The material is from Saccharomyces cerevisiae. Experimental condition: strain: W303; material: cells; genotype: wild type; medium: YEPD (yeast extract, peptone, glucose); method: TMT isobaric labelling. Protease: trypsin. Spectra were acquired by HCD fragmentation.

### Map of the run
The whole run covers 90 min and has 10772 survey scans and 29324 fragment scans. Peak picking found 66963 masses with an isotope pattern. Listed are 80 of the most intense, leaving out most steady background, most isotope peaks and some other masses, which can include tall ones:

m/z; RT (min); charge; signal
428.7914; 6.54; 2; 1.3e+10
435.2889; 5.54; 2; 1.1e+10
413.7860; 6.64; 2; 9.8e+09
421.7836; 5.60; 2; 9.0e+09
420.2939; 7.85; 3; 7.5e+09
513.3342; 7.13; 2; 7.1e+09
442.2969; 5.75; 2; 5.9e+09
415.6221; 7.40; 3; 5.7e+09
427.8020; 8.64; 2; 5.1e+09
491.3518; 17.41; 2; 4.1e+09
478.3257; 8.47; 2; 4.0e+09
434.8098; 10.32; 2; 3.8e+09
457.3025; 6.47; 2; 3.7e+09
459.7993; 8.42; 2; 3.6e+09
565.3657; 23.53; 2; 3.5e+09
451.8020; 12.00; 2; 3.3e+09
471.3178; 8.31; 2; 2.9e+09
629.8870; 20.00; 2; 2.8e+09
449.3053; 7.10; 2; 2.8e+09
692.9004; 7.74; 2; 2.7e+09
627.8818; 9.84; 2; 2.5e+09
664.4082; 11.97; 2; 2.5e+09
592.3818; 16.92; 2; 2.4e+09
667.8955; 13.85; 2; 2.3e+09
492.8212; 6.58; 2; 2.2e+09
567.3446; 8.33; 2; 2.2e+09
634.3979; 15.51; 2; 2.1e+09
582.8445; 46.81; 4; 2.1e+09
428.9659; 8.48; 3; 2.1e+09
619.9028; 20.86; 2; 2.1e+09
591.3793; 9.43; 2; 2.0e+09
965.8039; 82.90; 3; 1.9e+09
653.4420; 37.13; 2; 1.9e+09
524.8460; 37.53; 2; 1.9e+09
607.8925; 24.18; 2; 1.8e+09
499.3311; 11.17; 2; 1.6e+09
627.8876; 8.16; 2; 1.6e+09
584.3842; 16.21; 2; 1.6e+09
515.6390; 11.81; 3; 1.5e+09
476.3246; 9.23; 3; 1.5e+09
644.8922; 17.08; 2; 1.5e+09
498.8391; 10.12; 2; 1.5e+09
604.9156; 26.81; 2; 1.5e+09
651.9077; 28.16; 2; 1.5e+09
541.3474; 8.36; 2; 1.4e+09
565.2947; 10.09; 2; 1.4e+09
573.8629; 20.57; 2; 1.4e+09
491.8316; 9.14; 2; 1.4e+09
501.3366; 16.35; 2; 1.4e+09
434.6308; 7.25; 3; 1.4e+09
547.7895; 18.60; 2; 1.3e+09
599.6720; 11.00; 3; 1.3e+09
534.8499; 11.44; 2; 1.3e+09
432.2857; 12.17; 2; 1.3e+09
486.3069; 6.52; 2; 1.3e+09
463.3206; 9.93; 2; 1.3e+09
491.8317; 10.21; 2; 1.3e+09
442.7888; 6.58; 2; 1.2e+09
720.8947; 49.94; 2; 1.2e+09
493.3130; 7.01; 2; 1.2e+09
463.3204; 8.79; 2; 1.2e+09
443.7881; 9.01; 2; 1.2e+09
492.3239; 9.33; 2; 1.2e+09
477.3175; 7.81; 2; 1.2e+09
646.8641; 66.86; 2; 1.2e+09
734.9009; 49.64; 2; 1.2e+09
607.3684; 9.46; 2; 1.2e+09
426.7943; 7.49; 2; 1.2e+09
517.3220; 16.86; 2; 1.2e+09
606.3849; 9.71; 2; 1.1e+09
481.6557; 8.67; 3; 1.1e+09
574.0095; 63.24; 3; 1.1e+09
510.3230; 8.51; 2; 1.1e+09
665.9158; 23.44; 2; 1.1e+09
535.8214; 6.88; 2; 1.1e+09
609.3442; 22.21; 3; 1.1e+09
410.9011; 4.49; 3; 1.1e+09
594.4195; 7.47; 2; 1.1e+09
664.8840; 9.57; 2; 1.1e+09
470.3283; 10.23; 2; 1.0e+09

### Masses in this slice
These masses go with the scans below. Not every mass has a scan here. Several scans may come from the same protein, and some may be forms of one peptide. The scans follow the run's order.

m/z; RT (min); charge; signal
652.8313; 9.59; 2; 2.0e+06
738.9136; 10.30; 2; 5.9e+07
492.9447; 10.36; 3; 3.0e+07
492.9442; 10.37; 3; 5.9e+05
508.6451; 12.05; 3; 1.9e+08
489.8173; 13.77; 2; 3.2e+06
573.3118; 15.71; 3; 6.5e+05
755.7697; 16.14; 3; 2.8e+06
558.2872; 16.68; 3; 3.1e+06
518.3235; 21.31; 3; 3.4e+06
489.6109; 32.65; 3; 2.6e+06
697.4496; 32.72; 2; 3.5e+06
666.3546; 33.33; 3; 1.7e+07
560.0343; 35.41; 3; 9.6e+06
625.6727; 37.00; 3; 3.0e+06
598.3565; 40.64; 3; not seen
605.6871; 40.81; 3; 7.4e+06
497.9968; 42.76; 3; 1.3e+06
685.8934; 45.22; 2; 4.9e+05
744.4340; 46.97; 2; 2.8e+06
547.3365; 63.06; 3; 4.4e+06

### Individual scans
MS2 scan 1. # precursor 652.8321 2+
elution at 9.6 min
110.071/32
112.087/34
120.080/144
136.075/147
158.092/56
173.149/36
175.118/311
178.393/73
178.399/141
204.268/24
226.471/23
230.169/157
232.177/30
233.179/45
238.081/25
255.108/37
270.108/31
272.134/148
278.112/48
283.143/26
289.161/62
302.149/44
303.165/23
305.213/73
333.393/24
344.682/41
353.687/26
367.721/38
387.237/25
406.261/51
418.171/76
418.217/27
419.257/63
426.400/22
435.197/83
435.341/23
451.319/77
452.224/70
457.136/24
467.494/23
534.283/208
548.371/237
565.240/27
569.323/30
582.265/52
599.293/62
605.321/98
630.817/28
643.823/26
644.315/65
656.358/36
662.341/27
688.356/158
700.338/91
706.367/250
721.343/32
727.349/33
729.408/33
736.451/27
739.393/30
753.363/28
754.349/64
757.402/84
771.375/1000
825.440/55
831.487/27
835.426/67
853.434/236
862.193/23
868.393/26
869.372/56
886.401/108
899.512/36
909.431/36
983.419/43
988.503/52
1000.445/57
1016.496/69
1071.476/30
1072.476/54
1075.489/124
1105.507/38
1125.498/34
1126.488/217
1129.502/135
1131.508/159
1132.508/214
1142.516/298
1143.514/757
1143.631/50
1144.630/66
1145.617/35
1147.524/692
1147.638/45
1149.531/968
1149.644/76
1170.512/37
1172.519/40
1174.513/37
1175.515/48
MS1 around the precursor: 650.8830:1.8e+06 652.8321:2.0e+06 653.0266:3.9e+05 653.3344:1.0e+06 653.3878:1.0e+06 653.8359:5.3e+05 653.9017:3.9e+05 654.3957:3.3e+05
Identified fragments:
ion	m/z
y1	175.118
y2	289.161
y3	452.224
y4	599.293
y5	700.338
y6	771.375
y7	886.401
b1	419.257
b2	534.283
b3	605.321
b4	706.367
b5	853.434
b6	1016.496
y1-NH3	158.092
y2-NH3	272.134
y3-NH3	435.197
y4-NH3	582.265
y6-H2O	753.363
y6-NH3	754.349
y7-H2O	868.393
y7-NH3	869.372
b4-H2O	688.356
b5-H2O	835.426
a5	825.440
a6	988.503
p-H2O++	643.823
p-NH3++	644.315
immonium R-NH3	112.087
immonium F	120.080
immonium Y	136.075
whole tag	305.213
Best match: [TMTpro]-NDATFYNR (prob. 0.99)
Protein: C-1-tetrahydrofolate synthase, cytoplasmic (ADE3, P07245)

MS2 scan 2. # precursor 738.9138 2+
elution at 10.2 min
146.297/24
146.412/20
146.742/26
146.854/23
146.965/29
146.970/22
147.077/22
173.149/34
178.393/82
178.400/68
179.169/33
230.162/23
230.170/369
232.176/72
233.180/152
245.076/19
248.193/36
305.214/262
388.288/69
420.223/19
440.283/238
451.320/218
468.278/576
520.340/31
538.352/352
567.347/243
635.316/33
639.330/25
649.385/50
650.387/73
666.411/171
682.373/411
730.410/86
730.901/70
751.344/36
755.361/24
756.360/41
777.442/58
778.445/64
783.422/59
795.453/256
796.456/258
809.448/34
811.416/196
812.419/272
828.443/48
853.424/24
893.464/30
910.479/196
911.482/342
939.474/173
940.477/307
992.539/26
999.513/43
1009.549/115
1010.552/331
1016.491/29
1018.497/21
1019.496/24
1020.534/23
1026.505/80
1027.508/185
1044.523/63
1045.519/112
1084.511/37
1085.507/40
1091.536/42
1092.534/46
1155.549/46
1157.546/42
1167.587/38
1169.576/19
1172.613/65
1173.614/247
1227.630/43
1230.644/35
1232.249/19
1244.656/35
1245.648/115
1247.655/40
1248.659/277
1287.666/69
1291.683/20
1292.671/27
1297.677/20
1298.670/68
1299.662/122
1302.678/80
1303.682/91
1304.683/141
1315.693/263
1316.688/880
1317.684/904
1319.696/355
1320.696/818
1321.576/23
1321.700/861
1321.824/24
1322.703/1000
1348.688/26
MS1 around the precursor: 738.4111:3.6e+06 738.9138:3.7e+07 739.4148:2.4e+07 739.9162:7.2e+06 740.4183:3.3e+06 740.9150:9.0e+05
Identified fragments:
ion	m/z
y1	451.320
y2	538.352
y3	666.411
y4	795.453
y5	910.479
y6	1009.549
b1	468.278
b2	567.347
b3	682.373
b4	811.416
b5	939.474
b6	1026.505
y2-H2O	520.340
y3-NH3	649.385
y4-H2O	777.442
a1	440.283
a4	783.422
a5	911.482
whole tag	305.214
y4 iso1	796.456
Best match: [TMTpro]-YVDEQSK[TMTpro] (prob. 0.99)
Protein: Small ribosomal subunit protein uS9A (RPS16A, P0CX51)

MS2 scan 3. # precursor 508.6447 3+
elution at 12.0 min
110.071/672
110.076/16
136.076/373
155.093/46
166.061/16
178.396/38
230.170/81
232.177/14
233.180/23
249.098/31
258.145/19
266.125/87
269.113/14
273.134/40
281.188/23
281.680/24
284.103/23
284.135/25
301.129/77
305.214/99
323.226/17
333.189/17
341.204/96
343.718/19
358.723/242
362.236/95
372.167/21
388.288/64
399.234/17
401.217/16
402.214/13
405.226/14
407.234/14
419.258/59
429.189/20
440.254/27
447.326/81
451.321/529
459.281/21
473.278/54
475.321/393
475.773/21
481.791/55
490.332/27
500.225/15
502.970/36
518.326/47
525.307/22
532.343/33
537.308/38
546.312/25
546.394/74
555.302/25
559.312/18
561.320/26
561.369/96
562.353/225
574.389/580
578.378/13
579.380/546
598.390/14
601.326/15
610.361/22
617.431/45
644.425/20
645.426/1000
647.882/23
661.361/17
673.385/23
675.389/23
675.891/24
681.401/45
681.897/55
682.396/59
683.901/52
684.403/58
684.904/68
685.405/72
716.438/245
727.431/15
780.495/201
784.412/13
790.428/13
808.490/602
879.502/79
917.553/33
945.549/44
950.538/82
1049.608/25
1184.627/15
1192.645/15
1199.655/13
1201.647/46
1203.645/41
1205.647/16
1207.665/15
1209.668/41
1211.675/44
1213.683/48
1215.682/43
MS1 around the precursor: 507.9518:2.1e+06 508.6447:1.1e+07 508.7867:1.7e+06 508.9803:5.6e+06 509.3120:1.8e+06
Identified fragments:
ion	m/z
y1	451.321
y2	579.380
y3	716.438
y3++	358.723
y4	879.502
y4++	440.254
y5	950.538
y5++	475.773
y6	1049.608
y6++	525.307
b1	362.236
b2	475.321
b3	574.389
b4	645.426
b5	808.490
b6	945.549
b6++	473.278
b7++	537.308
y2-H2O	561.369
y2-NH3	562.353
y2-NH3++	281.680
a2	447.326
a3	546.394
a4	617.431
a5	780.495
a6	917.553
p-NH3+++	502.970
internal HQ	266.125
internal YH-CO	273.134
internal YH	301.129
internal AYH	372.167
internal YHQ	429.189
internal AYHQ	500.225
immonium H	110.071
immonium Y	136.076
whole tag	305.214
Best match: [TMTpro]-GLVAYHQK[TMTpro] (prob. 0.99)
Protein: Small ribosomal subunit protein uS9A (RPS16A, P0CX51)

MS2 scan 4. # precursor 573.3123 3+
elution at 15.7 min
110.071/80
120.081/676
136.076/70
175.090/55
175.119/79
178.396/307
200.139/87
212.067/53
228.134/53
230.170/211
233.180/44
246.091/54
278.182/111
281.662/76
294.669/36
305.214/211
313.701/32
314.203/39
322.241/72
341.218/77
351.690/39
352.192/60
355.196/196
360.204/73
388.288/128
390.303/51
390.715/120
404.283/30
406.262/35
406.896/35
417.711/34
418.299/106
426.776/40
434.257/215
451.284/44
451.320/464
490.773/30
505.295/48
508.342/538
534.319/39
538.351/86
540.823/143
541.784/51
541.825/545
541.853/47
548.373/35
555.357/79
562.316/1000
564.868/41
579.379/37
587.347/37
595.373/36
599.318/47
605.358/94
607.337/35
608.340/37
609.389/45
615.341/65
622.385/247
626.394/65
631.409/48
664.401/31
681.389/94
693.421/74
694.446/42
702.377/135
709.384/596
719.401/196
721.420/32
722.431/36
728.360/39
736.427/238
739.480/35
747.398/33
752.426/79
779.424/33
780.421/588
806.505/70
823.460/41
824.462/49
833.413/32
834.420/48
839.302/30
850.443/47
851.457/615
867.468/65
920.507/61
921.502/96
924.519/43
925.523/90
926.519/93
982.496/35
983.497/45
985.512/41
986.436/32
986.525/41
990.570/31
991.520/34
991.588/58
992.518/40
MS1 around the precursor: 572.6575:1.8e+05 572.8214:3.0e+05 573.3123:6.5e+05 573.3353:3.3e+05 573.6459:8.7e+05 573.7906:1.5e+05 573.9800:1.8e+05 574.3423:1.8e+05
Identified fragments:
ion	m/z
y1	451.320
y2	508.342
y3	622.385
y4	736.427
y5	867.468
b1	434.257
b2	562.316
b3	709.384
b4	780.421
b5	851.457
b6	982.496
y3-NH3	605.358
y4-NH3	719.401
y4-NH3++	360.204
y5-NH3	850.443
y7-NH3	992.518
a1	406.262
a2	534.319
a3	681.389
a4	752.426
a5	823.460
internal MN	246.091
immonium F	120.081
whole tag	305.214
Best match: [TMTpro]-EQFAAMNNGK[TMTpro] (prob. 0.99)
Protein: Tryptophan synthase (TRP5, P00931)

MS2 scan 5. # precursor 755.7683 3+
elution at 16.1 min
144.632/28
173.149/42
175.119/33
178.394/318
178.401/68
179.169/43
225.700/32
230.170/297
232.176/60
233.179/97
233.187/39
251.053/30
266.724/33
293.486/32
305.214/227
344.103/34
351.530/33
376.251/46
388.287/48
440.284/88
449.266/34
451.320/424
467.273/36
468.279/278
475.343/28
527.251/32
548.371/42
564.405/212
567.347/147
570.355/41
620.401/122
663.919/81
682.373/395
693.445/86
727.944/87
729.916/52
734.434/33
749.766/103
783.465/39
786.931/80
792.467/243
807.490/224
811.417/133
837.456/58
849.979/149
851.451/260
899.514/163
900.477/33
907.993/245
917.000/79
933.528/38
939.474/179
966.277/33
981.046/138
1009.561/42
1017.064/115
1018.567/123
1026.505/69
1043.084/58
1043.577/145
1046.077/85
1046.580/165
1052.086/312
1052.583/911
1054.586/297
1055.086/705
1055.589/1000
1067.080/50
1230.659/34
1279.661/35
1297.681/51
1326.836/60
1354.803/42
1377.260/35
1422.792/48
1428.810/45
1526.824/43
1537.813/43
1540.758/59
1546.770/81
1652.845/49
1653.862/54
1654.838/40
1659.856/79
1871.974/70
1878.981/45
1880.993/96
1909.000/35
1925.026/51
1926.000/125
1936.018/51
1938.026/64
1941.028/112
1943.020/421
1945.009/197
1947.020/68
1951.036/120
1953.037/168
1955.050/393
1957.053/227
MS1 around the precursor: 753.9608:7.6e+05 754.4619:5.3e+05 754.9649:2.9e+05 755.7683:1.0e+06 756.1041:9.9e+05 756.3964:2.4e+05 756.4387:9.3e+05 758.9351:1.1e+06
Relative to scan 2, the neutral mass is about 788.47 Da heavier. Shared peaks include scan 2's b1, b2, b3, b4, b5, b6 and y1. Moved by the same mass: scan 2's y2 to 1326.836 (y6 here).
Identified fragments:
ion	m/z
y1	451.320
y2	564.405
y3	693.445
y4	807.490
y5++	620.401
y6	1326.836
y6++	663.919
y7++	727.944
y8++	792.467
y9++	849.979
y10++	899.514
b1	468.279
b2	567.347
b3	682.373
b4	811.417
b5	939.474
b6	1026.505
b8++	786.931
b9++	851.451
b10++	907.993
y8-H2O++	783.465
a1	440.284
p-H2O+++	749.766
whole tag	305.214
Best match: [TMTpro]-YVDEQSK[TMTpro]NELK[TMTpro] (prob. 0.99)
Protein: Small ribosomal subunit protein uS9A (RPS16A, P0CX51)

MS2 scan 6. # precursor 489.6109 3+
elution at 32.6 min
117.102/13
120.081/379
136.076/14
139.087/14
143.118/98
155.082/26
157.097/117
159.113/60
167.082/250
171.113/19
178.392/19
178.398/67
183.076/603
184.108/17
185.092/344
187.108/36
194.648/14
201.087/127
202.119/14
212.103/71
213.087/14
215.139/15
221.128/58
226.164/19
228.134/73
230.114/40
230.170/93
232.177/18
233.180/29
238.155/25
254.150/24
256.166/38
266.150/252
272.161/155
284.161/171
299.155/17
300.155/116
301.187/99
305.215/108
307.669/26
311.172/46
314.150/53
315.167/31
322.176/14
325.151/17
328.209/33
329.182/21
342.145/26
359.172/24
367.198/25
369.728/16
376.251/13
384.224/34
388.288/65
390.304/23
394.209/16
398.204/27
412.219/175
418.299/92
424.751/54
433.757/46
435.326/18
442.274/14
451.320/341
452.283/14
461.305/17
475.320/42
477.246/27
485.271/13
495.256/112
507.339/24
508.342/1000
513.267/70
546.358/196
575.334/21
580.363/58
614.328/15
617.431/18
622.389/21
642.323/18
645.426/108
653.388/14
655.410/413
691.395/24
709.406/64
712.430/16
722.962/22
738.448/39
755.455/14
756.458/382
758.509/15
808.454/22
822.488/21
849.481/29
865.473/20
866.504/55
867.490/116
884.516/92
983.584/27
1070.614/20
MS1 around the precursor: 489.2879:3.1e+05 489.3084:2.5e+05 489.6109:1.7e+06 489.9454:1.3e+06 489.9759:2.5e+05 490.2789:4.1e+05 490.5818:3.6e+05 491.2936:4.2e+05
Identified fragments:
ion	m/z
y1	451.320
y1++	226.164
y2	508.342
y3	655.410
y3++	328.209
y4	756.458
y5	884.516
y6	983.584
y7	1070.614
b2	201.087
b3	300.155
y4-H2O	738.448
y4-H2O++	369.728
y5-H2O	866.504
y5-NH3	867.490
y5-H2O++	433.757
y8-H2O++	575.334
b2-H2O	183.076
a3	272.161
internal AV-CO	143.118
internal PS-CO	157.097
internal SV-CO	159.113
internal PS-H2O	167.082
internal AV	171.113
internal PS	185.092
internal SV	187.108
internal QT-CO	202.119
internal QT-H2O	212.103
internal VQ	228.134
internal QT	230.114
internal VPS-H2O	266.150
internal VPS	284.161
internal VQT-H2O	311.172
internal SVQ	315.167
internal VQT	329.182
internal PSVQ	412.219
internal PSVQT	513.267
immonium F	120.081
whole tag	305.215
Best match: [Acetyl]-SAVPSVQTFGK[TMTpro] (prob. 0.99)
Protein: Small ribosomal subunit protein uS9A (RPS16A, P0CX51)

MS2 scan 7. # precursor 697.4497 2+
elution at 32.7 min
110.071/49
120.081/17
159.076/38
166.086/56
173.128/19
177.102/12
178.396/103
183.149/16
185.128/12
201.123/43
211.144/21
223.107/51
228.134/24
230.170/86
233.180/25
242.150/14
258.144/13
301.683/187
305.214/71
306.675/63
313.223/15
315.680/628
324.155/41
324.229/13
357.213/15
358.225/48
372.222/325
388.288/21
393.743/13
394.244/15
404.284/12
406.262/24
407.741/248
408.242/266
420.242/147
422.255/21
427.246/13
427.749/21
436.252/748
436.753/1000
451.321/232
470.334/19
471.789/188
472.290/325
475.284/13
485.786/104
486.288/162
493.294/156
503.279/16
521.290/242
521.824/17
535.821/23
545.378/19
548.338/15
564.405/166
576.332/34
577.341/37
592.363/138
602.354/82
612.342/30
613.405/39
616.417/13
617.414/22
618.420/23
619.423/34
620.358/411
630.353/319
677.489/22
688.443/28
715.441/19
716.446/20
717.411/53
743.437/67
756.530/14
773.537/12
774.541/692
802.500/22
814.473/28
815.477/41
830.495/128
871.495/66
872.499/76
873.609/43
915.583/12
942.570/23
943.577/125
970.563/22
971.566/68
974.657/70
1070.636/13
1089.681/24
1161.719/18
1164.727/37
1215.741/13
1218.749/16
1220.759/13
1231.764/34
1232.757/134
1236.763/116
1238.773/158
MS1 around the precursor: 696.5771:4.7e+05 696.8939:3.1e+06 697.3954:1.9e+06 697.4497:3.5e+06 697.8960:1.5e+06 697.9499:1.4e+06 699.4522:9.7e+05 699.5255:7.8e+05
Identified fragments:
ion	m/z
y1	451.321
y2	564.405
y3	677.489
y4	774.541
y5	873.609
y6	974.657
b1	420.242
b2	521.290
b3	620.358
b4	717.411
b5	830.495
b6	943.577
y4-H2O	756.530
b2-H2O	503.279
b3-H2O	602.354
a2	493.294
a3	592.363
a5	802.500
a6	915.583
p-H2O++	688.443
internal PIL	324.229
whole tag	305.214
Best match: [TMTpro]-DTVPILK[TMTpro] (prob. 0.99)
Protein: Tryptophan synthase (TRP5, P00931)

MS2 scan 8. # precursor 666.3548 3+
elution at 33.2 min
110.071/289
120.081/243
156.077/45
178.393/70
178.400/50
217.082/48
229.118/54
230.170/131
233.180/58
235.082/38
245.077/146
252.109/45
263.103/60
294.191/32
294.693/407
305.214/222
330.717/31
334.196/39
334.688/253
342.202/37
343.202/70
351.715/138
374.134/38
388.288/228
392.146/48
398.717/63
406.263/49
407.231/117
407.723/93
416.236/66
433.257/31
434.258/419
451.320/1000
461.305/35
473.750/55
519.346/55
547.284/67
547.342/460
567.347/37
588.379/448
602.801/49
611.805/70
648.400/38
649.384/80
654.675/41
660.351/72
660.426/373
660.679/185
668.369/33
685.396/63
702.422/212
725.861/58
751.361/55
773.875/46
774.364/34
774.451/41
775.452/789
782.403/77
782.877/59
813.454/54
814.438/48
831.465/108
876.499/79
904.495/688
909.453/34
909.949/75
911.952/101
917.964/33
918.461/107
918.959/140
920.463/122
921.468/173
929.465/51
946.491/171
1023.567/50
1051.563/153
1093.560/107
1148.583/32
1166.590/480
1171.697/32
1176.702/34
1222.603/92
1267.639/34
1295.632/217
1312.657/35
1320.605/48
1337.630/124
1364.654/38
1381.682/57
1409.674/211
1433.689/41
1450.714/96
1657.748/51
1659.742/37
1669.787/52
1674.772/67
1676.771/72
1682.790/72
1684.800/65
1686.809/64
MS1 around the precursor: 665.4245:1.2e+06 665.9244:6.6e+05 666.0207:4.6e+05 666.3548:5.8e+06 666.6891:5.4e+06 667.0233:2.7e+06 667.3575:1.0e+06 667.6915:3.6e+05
Identified fragments:
ion	m/z
y1	451.320
y2	588.379
y2++	294.693
y3	702.422
y3++	351.715
y4	831.465
y4++	416.236
y5	946.491
y5++	473.750
y6	1093.560
y6++	547.284
y7	1222.603
y7++	611.805
y8	1337.630
y9	1450.714
y9++	725.861
y10++	782.403
b1	434.258
b2	547.342
b3	660.426
b4	775.452
b5	904.495
b6	1051.563
b7	1166.590
b8	1295.632
b9	1409.674
b10++	773.875
y3-NH3	685.396
y3-NH3++	343.202
y4-H2O	813.454
y4-NH3	814.438
y4-H2O++	407.231
y4-NH3++	407.723
y5-NH3	929.465
y7-H2O++	602.801
y8-NH3	1320.605
y9-NH3	1433.689
b7-H2O	1148.583
a1	406.263
a2	519.346
a5	876.499
a6	1023.567
a8	1267.639
a9	1381.682
p-H2O+++	660.351
p-NH3+++	660.679
internal DE-CO	217.082
internal LD	229.118
internal DE	245.077
internal NH	252.109
internal FD	263.103
internal ILD	342.202
internal DEF-H2O	374.134
internal DEF	392.146
immonium H	110.071
immonium F	120.081
whole tag	305.214
Best match: [TMTpro]-EILDEFDENHK[TMTpro] (prob. 0.99)
Protein: Tryptophan synthase (TRP5, P00931)

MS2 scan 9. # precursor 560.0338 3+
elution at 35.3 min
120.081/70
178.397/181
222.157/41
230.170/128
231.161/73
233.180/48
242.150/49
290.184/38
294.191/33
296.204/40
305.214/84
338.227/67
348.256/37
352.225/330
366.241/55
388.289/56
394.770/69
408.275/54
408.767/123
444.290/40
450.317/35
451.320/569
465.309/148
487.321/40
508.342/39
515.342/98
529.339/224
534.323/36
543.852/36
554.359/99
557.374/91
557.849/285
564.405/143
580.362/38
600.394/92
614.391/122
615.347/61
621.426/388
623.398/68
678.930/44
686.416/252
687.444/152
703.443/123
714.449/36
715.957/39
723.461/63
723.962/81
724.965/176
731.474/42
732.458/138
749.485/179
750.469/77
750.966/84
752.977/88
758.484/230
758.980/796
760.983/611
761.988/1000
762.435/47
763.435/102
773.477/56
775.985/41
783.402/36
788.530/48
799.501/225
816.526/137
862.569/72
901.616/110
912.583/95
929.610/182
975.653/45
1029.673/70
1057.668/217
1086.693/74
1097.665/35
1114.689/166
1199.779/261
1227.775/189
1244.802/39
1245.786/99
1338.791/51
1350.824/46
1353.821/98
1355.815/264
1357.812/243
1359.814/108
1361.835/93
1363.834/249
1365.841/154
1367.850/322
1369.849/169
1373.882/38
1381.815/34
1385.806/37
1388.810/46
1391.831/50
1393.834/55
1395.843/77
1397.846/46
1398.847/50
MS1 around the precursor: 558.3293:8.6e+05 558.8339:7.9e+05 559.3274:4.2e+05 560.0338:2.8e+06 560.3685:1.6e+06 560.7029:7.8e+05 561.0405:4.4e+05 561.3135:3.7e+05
Identified fragments:
ion	m/z
y1	451.320
y2	564.405
y3	621.426
y4	749.485
y5	862.569
y6	975.653
b1++	231.161
b3	703.443
b3++	352.225
b4	816.526
b4++	408.767
b5	929.610
b5++	465.309
b6	1057.668
b6++	529.339
b7	1114.689
b7++	557.849
b8	1227.775
b8++	614.391
y4-H2O	731.474
y4-NH3	732.458
y7-H2O	1086.693
y7-H2O++	543.852
y8-H2O	1199.779
y8-H2O++	600.394
b2-NH3	557.374
b3-NH3	686.416
b4-NH3	799.501
b5-NH3	912.583
b7-NH3	1097.665
a4	788.530
a5	901.616
a6	1029.673
p-NH3+++	554.359
whole tag	305.214
Best match: [TMTpro]-RIEIIQGLK[TMTpro] (prob. 0.99)
Protein: Glutamine--fructose-6-phosphate aminotransferase [isomerizing] (GFA1, P14742)

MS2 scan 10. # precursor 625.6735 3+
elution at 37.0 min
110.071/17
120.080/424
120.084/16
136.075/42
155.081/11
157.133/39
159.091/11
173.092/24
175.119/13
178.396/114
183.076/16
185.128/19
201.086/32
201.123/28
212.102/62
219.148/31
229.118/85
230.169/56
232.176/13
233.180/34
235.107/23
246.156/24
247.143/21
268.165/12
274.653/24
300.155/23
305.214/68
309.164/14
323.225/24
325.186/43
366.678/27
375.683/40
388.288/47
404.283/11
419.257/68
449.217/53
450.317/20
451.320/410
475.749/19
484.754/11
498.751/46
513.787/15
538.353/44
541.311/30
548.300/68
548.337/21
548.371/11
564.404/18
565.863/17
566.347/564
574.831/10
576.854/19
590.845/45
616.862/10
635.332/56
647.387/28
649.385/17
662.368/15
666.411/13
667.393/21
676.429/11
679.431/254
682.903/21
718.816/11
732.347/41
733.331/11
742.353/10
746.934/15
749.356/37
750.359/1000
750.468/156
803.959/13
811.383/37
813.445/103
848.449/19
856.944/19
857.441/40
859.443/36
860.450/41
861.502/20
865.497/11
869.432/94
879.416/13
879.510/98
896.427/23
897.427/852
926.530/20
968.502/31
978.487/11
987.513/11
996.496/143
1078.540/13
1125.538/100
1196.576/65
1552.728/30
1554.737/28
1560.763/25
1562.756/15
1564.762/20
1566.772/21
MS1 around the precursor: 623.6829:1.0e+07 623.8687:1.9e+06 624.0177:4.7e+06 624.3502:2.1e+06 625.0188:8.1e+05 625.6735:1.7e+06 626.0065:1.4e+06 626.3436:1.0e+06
Identified fragments:
ion	m/z
y1	451.320
y2	566.347
y3	679.431
y4	750.468
y5	879.510
b1	419.257
b2	548.300
b3	635.332
b4	750.359
b5	897.427
b6	996.496
b7	1125.538
b8	1196.576
y2-H2O	548.337
y5-H2O	861.502
b4-H2O	732.347
b4-NH3	733.331
b5-H2O	879.416
b6-H2O	978.487
a5	869.432
a6	968.502
internal AL-CO	157.133
internal EA-CO	173.092
internal EA-H2O	183.076
internal AL	185.128
internal EA	201.086
internal VE-CO	201.123
internal FV-CO	219.148
internal VE	229.118
internal FV	247.143
internal VEA	300.155
immonium F	120.080
whole tag	305.214
Best match: [TMTpro]-NESDFVEALDK[TMTpro] (prob. 0.99)
Protein: Vacuolar transporter chaperone 3 complex subunit 3 (VTC3, Q02725)

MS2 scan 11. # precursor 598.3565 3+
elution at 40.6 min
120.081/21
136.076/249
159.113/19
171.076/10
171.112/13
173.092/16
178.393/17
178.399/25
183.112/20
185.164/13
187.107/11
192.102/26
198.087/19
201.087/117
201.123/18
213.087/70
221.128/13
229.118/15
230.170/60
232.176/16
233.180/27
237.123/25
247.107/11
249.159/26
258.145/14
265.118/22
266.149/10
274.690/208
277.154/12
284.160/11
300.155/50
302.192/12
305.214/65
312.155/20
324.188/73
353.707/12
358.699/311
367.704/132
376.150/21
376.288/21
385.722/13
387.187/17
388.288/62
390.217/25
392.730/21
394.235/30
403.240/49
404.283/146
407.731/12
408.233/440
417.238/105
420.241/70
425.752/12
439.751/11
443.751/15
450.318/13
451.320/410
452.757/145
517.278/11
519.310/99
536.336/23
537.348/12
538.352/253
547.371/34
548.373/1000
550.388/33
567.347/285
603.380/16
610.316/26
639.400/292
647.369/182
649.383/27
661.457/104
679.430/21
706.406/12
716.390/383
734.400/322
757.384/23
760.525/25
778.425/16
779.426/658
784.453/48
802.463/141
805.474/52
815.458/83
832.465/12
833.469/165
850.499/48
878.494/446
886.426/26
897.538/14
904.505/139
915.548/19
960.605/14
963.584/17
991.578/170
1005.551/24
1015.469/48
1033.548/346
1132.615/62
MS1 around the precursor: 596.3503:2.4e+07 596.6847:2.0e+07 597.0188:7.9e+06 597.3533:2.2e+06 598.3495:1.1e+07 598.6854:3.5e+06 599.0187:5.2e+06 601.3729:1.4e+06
Identified fragments:
ion	m/z
y1	451.320
y2	548.373
y2++	274.690
y3	661.457
y4	760.525
y6	960.605
b1	420.241
b2	519.310
b3	647.369
b4	734.400
b5	833.469
b6	904.505
b7	1033.548
b8	1132.615
b4-H2O	716.390
b5-H2O	815.458
a4	706.406
a5	805.474
a7	1005.551
internal SVA	258.145
internal VAE	300.155
internal SVAE	387.187
whole tag	305.214
Best match: [TMTpro]-DVQSVAEVLPK[TMTpro] (prob. 0.90)
Protein: Tryptophan synthase (TRP5, P00931)

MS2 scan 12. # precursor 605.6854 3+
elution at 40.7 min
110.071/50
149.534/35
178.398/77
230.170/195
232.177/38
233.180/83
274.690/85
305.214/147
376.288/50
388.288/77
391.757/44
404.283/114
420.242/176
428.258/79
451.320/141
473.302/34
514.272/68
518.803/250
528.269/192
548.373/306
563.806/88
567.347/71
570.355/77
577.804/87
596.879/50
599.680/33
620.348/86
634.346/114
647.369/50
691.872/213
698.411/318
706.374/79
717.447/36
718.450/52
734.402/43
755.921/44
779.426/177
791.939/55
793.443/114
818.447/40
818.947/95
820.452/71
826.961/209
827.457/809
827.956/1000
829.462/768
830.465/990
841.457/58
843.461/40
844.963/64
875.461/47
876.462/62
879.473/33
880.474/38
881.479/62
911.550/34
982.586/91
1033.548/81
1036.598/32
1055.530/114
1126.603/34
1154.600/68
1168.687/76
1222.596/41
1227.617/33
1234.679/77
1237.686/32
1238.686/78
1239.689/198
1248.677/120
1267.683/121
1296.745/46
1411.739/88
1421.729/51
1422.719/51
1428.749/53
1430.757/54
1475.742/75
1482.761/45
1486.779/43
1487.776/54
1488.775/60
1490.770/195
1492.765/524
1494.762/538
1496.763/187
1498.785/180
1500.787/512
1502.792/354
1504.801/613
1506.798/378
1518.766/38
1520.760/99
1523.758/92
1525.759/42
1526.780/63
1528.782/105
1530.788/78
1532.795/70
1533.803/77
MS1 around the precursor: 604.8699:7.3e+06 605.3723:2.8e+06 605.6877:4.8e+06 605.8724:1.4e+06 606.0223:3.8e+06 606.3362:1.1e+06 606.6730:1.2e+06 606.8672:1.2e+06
Identified fragments:
ion	m/z
y1	451.320
y2	548.373
y2++	274.690
y5	911.550
y6	982.586
y8	1168.687
y9	1296.745
y10++	698.411
b1	420.242
b3	647.369
b4	734.402
b7	1055.530
b8	1154.600
b9	1267.683
a8	1126.603
a9	1239.689
p-H2O+++	599.680
whole tag	305.214
Best match: [TMTpro]-DVQSVAEVLPK[TMTpro] plus a sodium ion in place of a proton (+21.982 Da), site not determined (prob. 0.40)
Protein: Tryptophan synthase (TRP5, P00931), if the peptide is right

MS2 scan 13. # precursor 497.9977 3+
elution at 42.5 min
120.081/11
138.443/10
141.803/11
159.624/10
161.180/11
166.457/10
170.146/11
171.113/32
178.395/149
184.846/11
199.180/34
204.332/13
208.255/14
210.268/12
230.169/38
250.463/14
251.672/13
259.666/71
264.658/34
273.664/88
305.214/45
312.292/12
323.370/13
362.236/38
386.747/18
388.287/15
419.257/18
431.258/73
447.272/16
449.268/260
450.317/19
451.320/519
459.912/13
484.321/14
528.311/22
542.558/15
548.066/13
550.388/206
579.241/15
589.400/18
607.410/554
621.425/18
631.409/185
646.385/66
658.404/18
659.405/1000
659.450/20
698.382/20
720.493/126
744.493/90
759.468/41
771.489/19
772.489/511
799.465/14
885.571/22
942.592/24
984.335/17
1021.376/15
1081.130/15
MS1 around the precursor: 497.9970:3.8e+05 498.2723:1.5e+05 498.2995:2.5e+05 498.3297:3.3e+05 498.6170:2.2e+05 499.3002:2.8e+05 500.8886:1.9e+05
Identified fragments:
ion	m/z
y1	451.320
y2	550.388
y3	607.410
y4	720.493
b1	362.236
b2	449.268
b4	659.405
b5	772.489
b6	885.571
b7	942.592
y3-H2O	589.400
b2-H2O	431.258
b3-H2O	528.311
a4	631.409
a5	744.493
internal IG	171.113
whole tag	305.214
Best match: [TMTpro]-GSPLLIGVK[TMTpro] (prob. 0.99)
Protein: Glutamine--fructose-6-phosphate aminotransferase [isomerizing] (GFA1, P14742)

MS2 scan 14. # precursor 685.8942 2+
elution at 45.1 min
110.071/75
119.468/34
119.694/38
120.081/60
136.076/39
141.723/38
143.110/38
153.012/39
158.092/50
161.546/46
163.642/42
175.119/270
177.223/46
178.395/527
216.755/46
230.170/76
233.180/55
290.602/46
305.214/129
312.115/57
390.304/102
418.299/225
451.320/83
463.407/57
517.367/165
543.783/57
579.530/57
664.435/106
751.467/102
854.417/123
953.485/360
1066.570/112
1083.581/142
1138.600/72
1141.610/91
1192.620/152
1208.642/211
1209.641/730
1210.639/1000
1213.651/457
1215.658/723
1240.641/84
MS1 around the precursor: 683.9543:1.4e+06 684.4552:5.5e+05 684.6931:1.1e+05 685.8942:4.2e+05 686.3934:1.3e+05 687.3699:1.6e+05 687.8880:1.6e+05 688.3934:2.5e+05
Identified fragments:
ion	m/z
y1	175.119
y7	854.417
y8	953.485
b1	418.299
b2	517.367
b3	664.435
b4	751.467
b7	1083.581
y1-NH3	158.092
a1	390.304
immonium F	120.081
whole tag	305.214
Best match: [TMTpro]-IVFSMSNIR (prob. 0.99)
Protein: Protein CMS1 (CMS1, Q07897)

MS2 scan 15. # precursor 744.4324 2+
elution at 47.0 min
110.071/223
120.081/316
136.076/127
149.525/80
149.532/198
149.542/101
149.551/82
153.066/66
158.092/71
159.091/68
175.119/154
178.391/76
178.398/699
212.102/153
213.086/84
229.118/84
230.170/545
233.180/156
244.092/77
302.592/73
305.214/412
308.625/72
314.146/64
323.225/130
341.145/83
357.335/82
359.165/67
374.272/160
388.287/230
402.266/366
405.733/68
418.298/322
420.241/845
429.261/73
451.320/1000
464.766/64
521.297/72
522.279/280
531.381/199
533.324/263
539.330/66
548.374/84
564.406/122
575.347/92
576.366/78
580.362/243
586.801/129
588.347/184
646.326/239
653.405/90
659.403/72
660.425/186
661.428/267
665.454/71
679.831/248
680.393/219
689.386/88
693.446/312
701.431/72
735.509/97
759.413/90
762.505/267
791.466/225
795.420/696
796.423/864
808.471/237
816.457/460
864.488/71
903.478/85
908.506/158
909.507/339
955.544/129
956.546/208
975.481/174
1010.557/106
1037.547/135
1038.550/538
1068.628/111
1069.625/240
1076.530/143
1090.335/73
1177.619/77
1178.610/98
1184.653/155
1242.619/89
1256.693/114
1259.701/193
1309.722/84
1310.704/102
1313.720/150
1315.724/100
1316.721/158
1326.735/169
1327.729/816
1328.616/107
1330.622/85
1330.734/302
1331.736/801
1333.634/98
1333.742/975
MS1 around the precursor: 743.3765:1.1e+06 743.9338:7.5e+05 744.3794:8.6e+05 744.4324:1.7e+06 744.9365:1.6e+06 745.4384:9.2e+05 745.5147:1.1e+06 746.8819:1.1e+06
Identified fragments:
ion	m/z
y1	451.320
y2	580.362
y3	693.446
y4	808.471
y5	955.544
y6	1068.628
b1	420.241
b2	533.324
b3	680.393
b4	795.420
b5	908.506
b6	1037.547
immonium F	120.081
whole tag	305.214
Best match: [TMTpro]-DLFDLEK[TMTpro] (prob. 0.95)
Protein: DNA-directed RNA polymerase III subunit RPC1 (RPO31, P04051)

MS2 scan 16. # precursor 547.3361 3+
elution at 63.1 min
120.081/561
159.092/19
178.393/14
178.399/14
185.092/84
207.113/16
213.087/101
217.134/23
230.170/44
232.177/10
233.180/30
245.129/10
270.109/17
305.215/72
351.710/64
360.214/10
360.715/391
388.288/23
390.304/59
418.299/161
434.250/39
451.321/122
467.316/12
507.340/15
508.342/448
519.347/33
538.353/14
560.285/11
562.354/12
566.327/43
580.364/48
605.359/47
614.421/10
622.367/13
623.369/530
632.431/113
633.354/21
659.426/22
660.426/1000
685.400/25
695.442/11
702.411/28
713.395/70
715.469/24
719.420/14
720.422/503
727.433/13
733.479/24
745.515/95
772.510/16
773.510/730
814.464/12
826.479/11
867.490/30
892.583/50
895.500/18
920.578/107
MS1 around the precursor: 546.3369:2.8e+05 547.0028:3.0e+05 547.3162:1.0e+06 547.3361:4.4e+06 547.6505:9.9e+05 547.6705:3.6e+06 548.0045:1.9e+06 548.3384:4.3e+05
Identified fragments:
ion	m/z
y1	451.321
y2	508.342
y3	623.369
y4	720.422
y4++	360.715
y5	867.490
y5++	434.250
b1	418.299
b3	660.426
b4	773.510
b5	920.578
y3-H2O	605.359
y4-H2O	702.411
y4-H2O++	351.710
a1	390.304
a2	519.347
a3	632.431
a4	745.515
a5	892.583
internal PD-CO	185.092
internal PD	213.087
internal FP-CO	217.134
internal FP	245.129
internal PDG	270.109
immonium F	120.081
whole tag	305.215
Best match: [TMTpro]-IELLFPDGK[TMTpro] (prob. 0.99)
Protein: Methionine aminopeptidase 2 (MAP2, P38174)

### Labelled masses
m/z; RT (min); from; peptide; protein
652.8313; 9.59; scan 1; [TMTpro]-NDATFYNR; ADE3
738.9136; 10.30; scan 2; [TMTpro]-YVDEQSK[TMTpro]; RPS16A
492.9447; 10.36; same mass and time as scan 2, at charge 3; [TMTpro]-YVDEQSK[TMTpro]; RPS16A
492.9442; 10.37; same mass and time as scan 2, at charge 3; [TMTpro]-YVDEQSK[TMTpro]; RPS16A
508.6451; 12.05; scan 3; [TMTpro]-GLVAYHQK[TMTpro]; RPS16A
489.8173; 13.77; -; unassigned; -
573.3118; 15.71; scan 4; [TMTpro]-EQFAAMNNGK[TMTpro]; TRP5
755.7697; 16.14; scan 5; [TMTpro]-YVDEQSK[TMTpro]NELK[TMTpro]; RPS16A
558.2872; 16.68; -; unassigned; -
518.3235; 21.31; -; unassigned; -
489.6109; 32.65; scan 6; [Acetyl]-SAVPSVQTFGK[TMTpro]; RPS16A
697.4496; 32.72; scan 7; [TMTpro]-DTVPILK[TMTpro]; TRP5
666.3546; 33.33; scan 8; [TMTpro]-EILDEFDENHK[TMTpro]; TRP5
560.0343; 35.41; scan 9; [TMTpro]-RIEIIQGLK[TMTpro]; GFA1
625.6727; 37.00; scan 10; [TMTpro]-NESDFVEALDK[TMTpro]; VTC3
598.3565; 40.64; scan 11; [TMTpro]-DVQSVAEVLPK[TMTpro]; TRP5
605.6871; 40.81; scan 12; [TMTpro]-DVQSVAEVLPK[TMTpro] plus a sodium ion in place of a proton (+21.982 Da), site not determined (only a guess); TRP5, if the peptide is right
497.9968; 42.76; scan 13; [TMTpro]-GSPLLIGVK[TMTpro]; GFA1
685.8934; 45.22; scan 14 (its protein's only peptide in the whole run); [TMTpro]-IVFSMSNIR; CMS1 (rests on one peptide)
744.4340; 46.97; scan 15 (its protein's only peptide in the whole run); [TMTpro]-DLFDLEK[TMTpro]; RPO31 (rests on one peptide)
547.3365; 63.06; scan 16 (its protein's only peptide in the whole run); [TMTpro]-IELLFPDGK[TMTpro]; MAP2 (rests on one peptide)

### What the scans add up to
- Scans 2, 3, 5 and 6: 4 peptides of Small ribosomal subunit protein uS9A (RPS16A, P0CX51). These scans cover residues 2-12 and 88-106 of its 143 residues.
- Scans 4, 7, 8 and 11: 4 peptides of Tryptophan synthase (TRP5, P00931). These scans cover residues 33-39, 291-301, 511-520 and 680-690 of its 707 residues. Scan 12 may belong here too.
- Scans 9 and 13: 2 peptides of Glutamine--fructose-6-phosphate aminotransferase [isomerizing] (GFA1, P14742). These scans cover residues 198-206 and 534-542 of its 717 residues.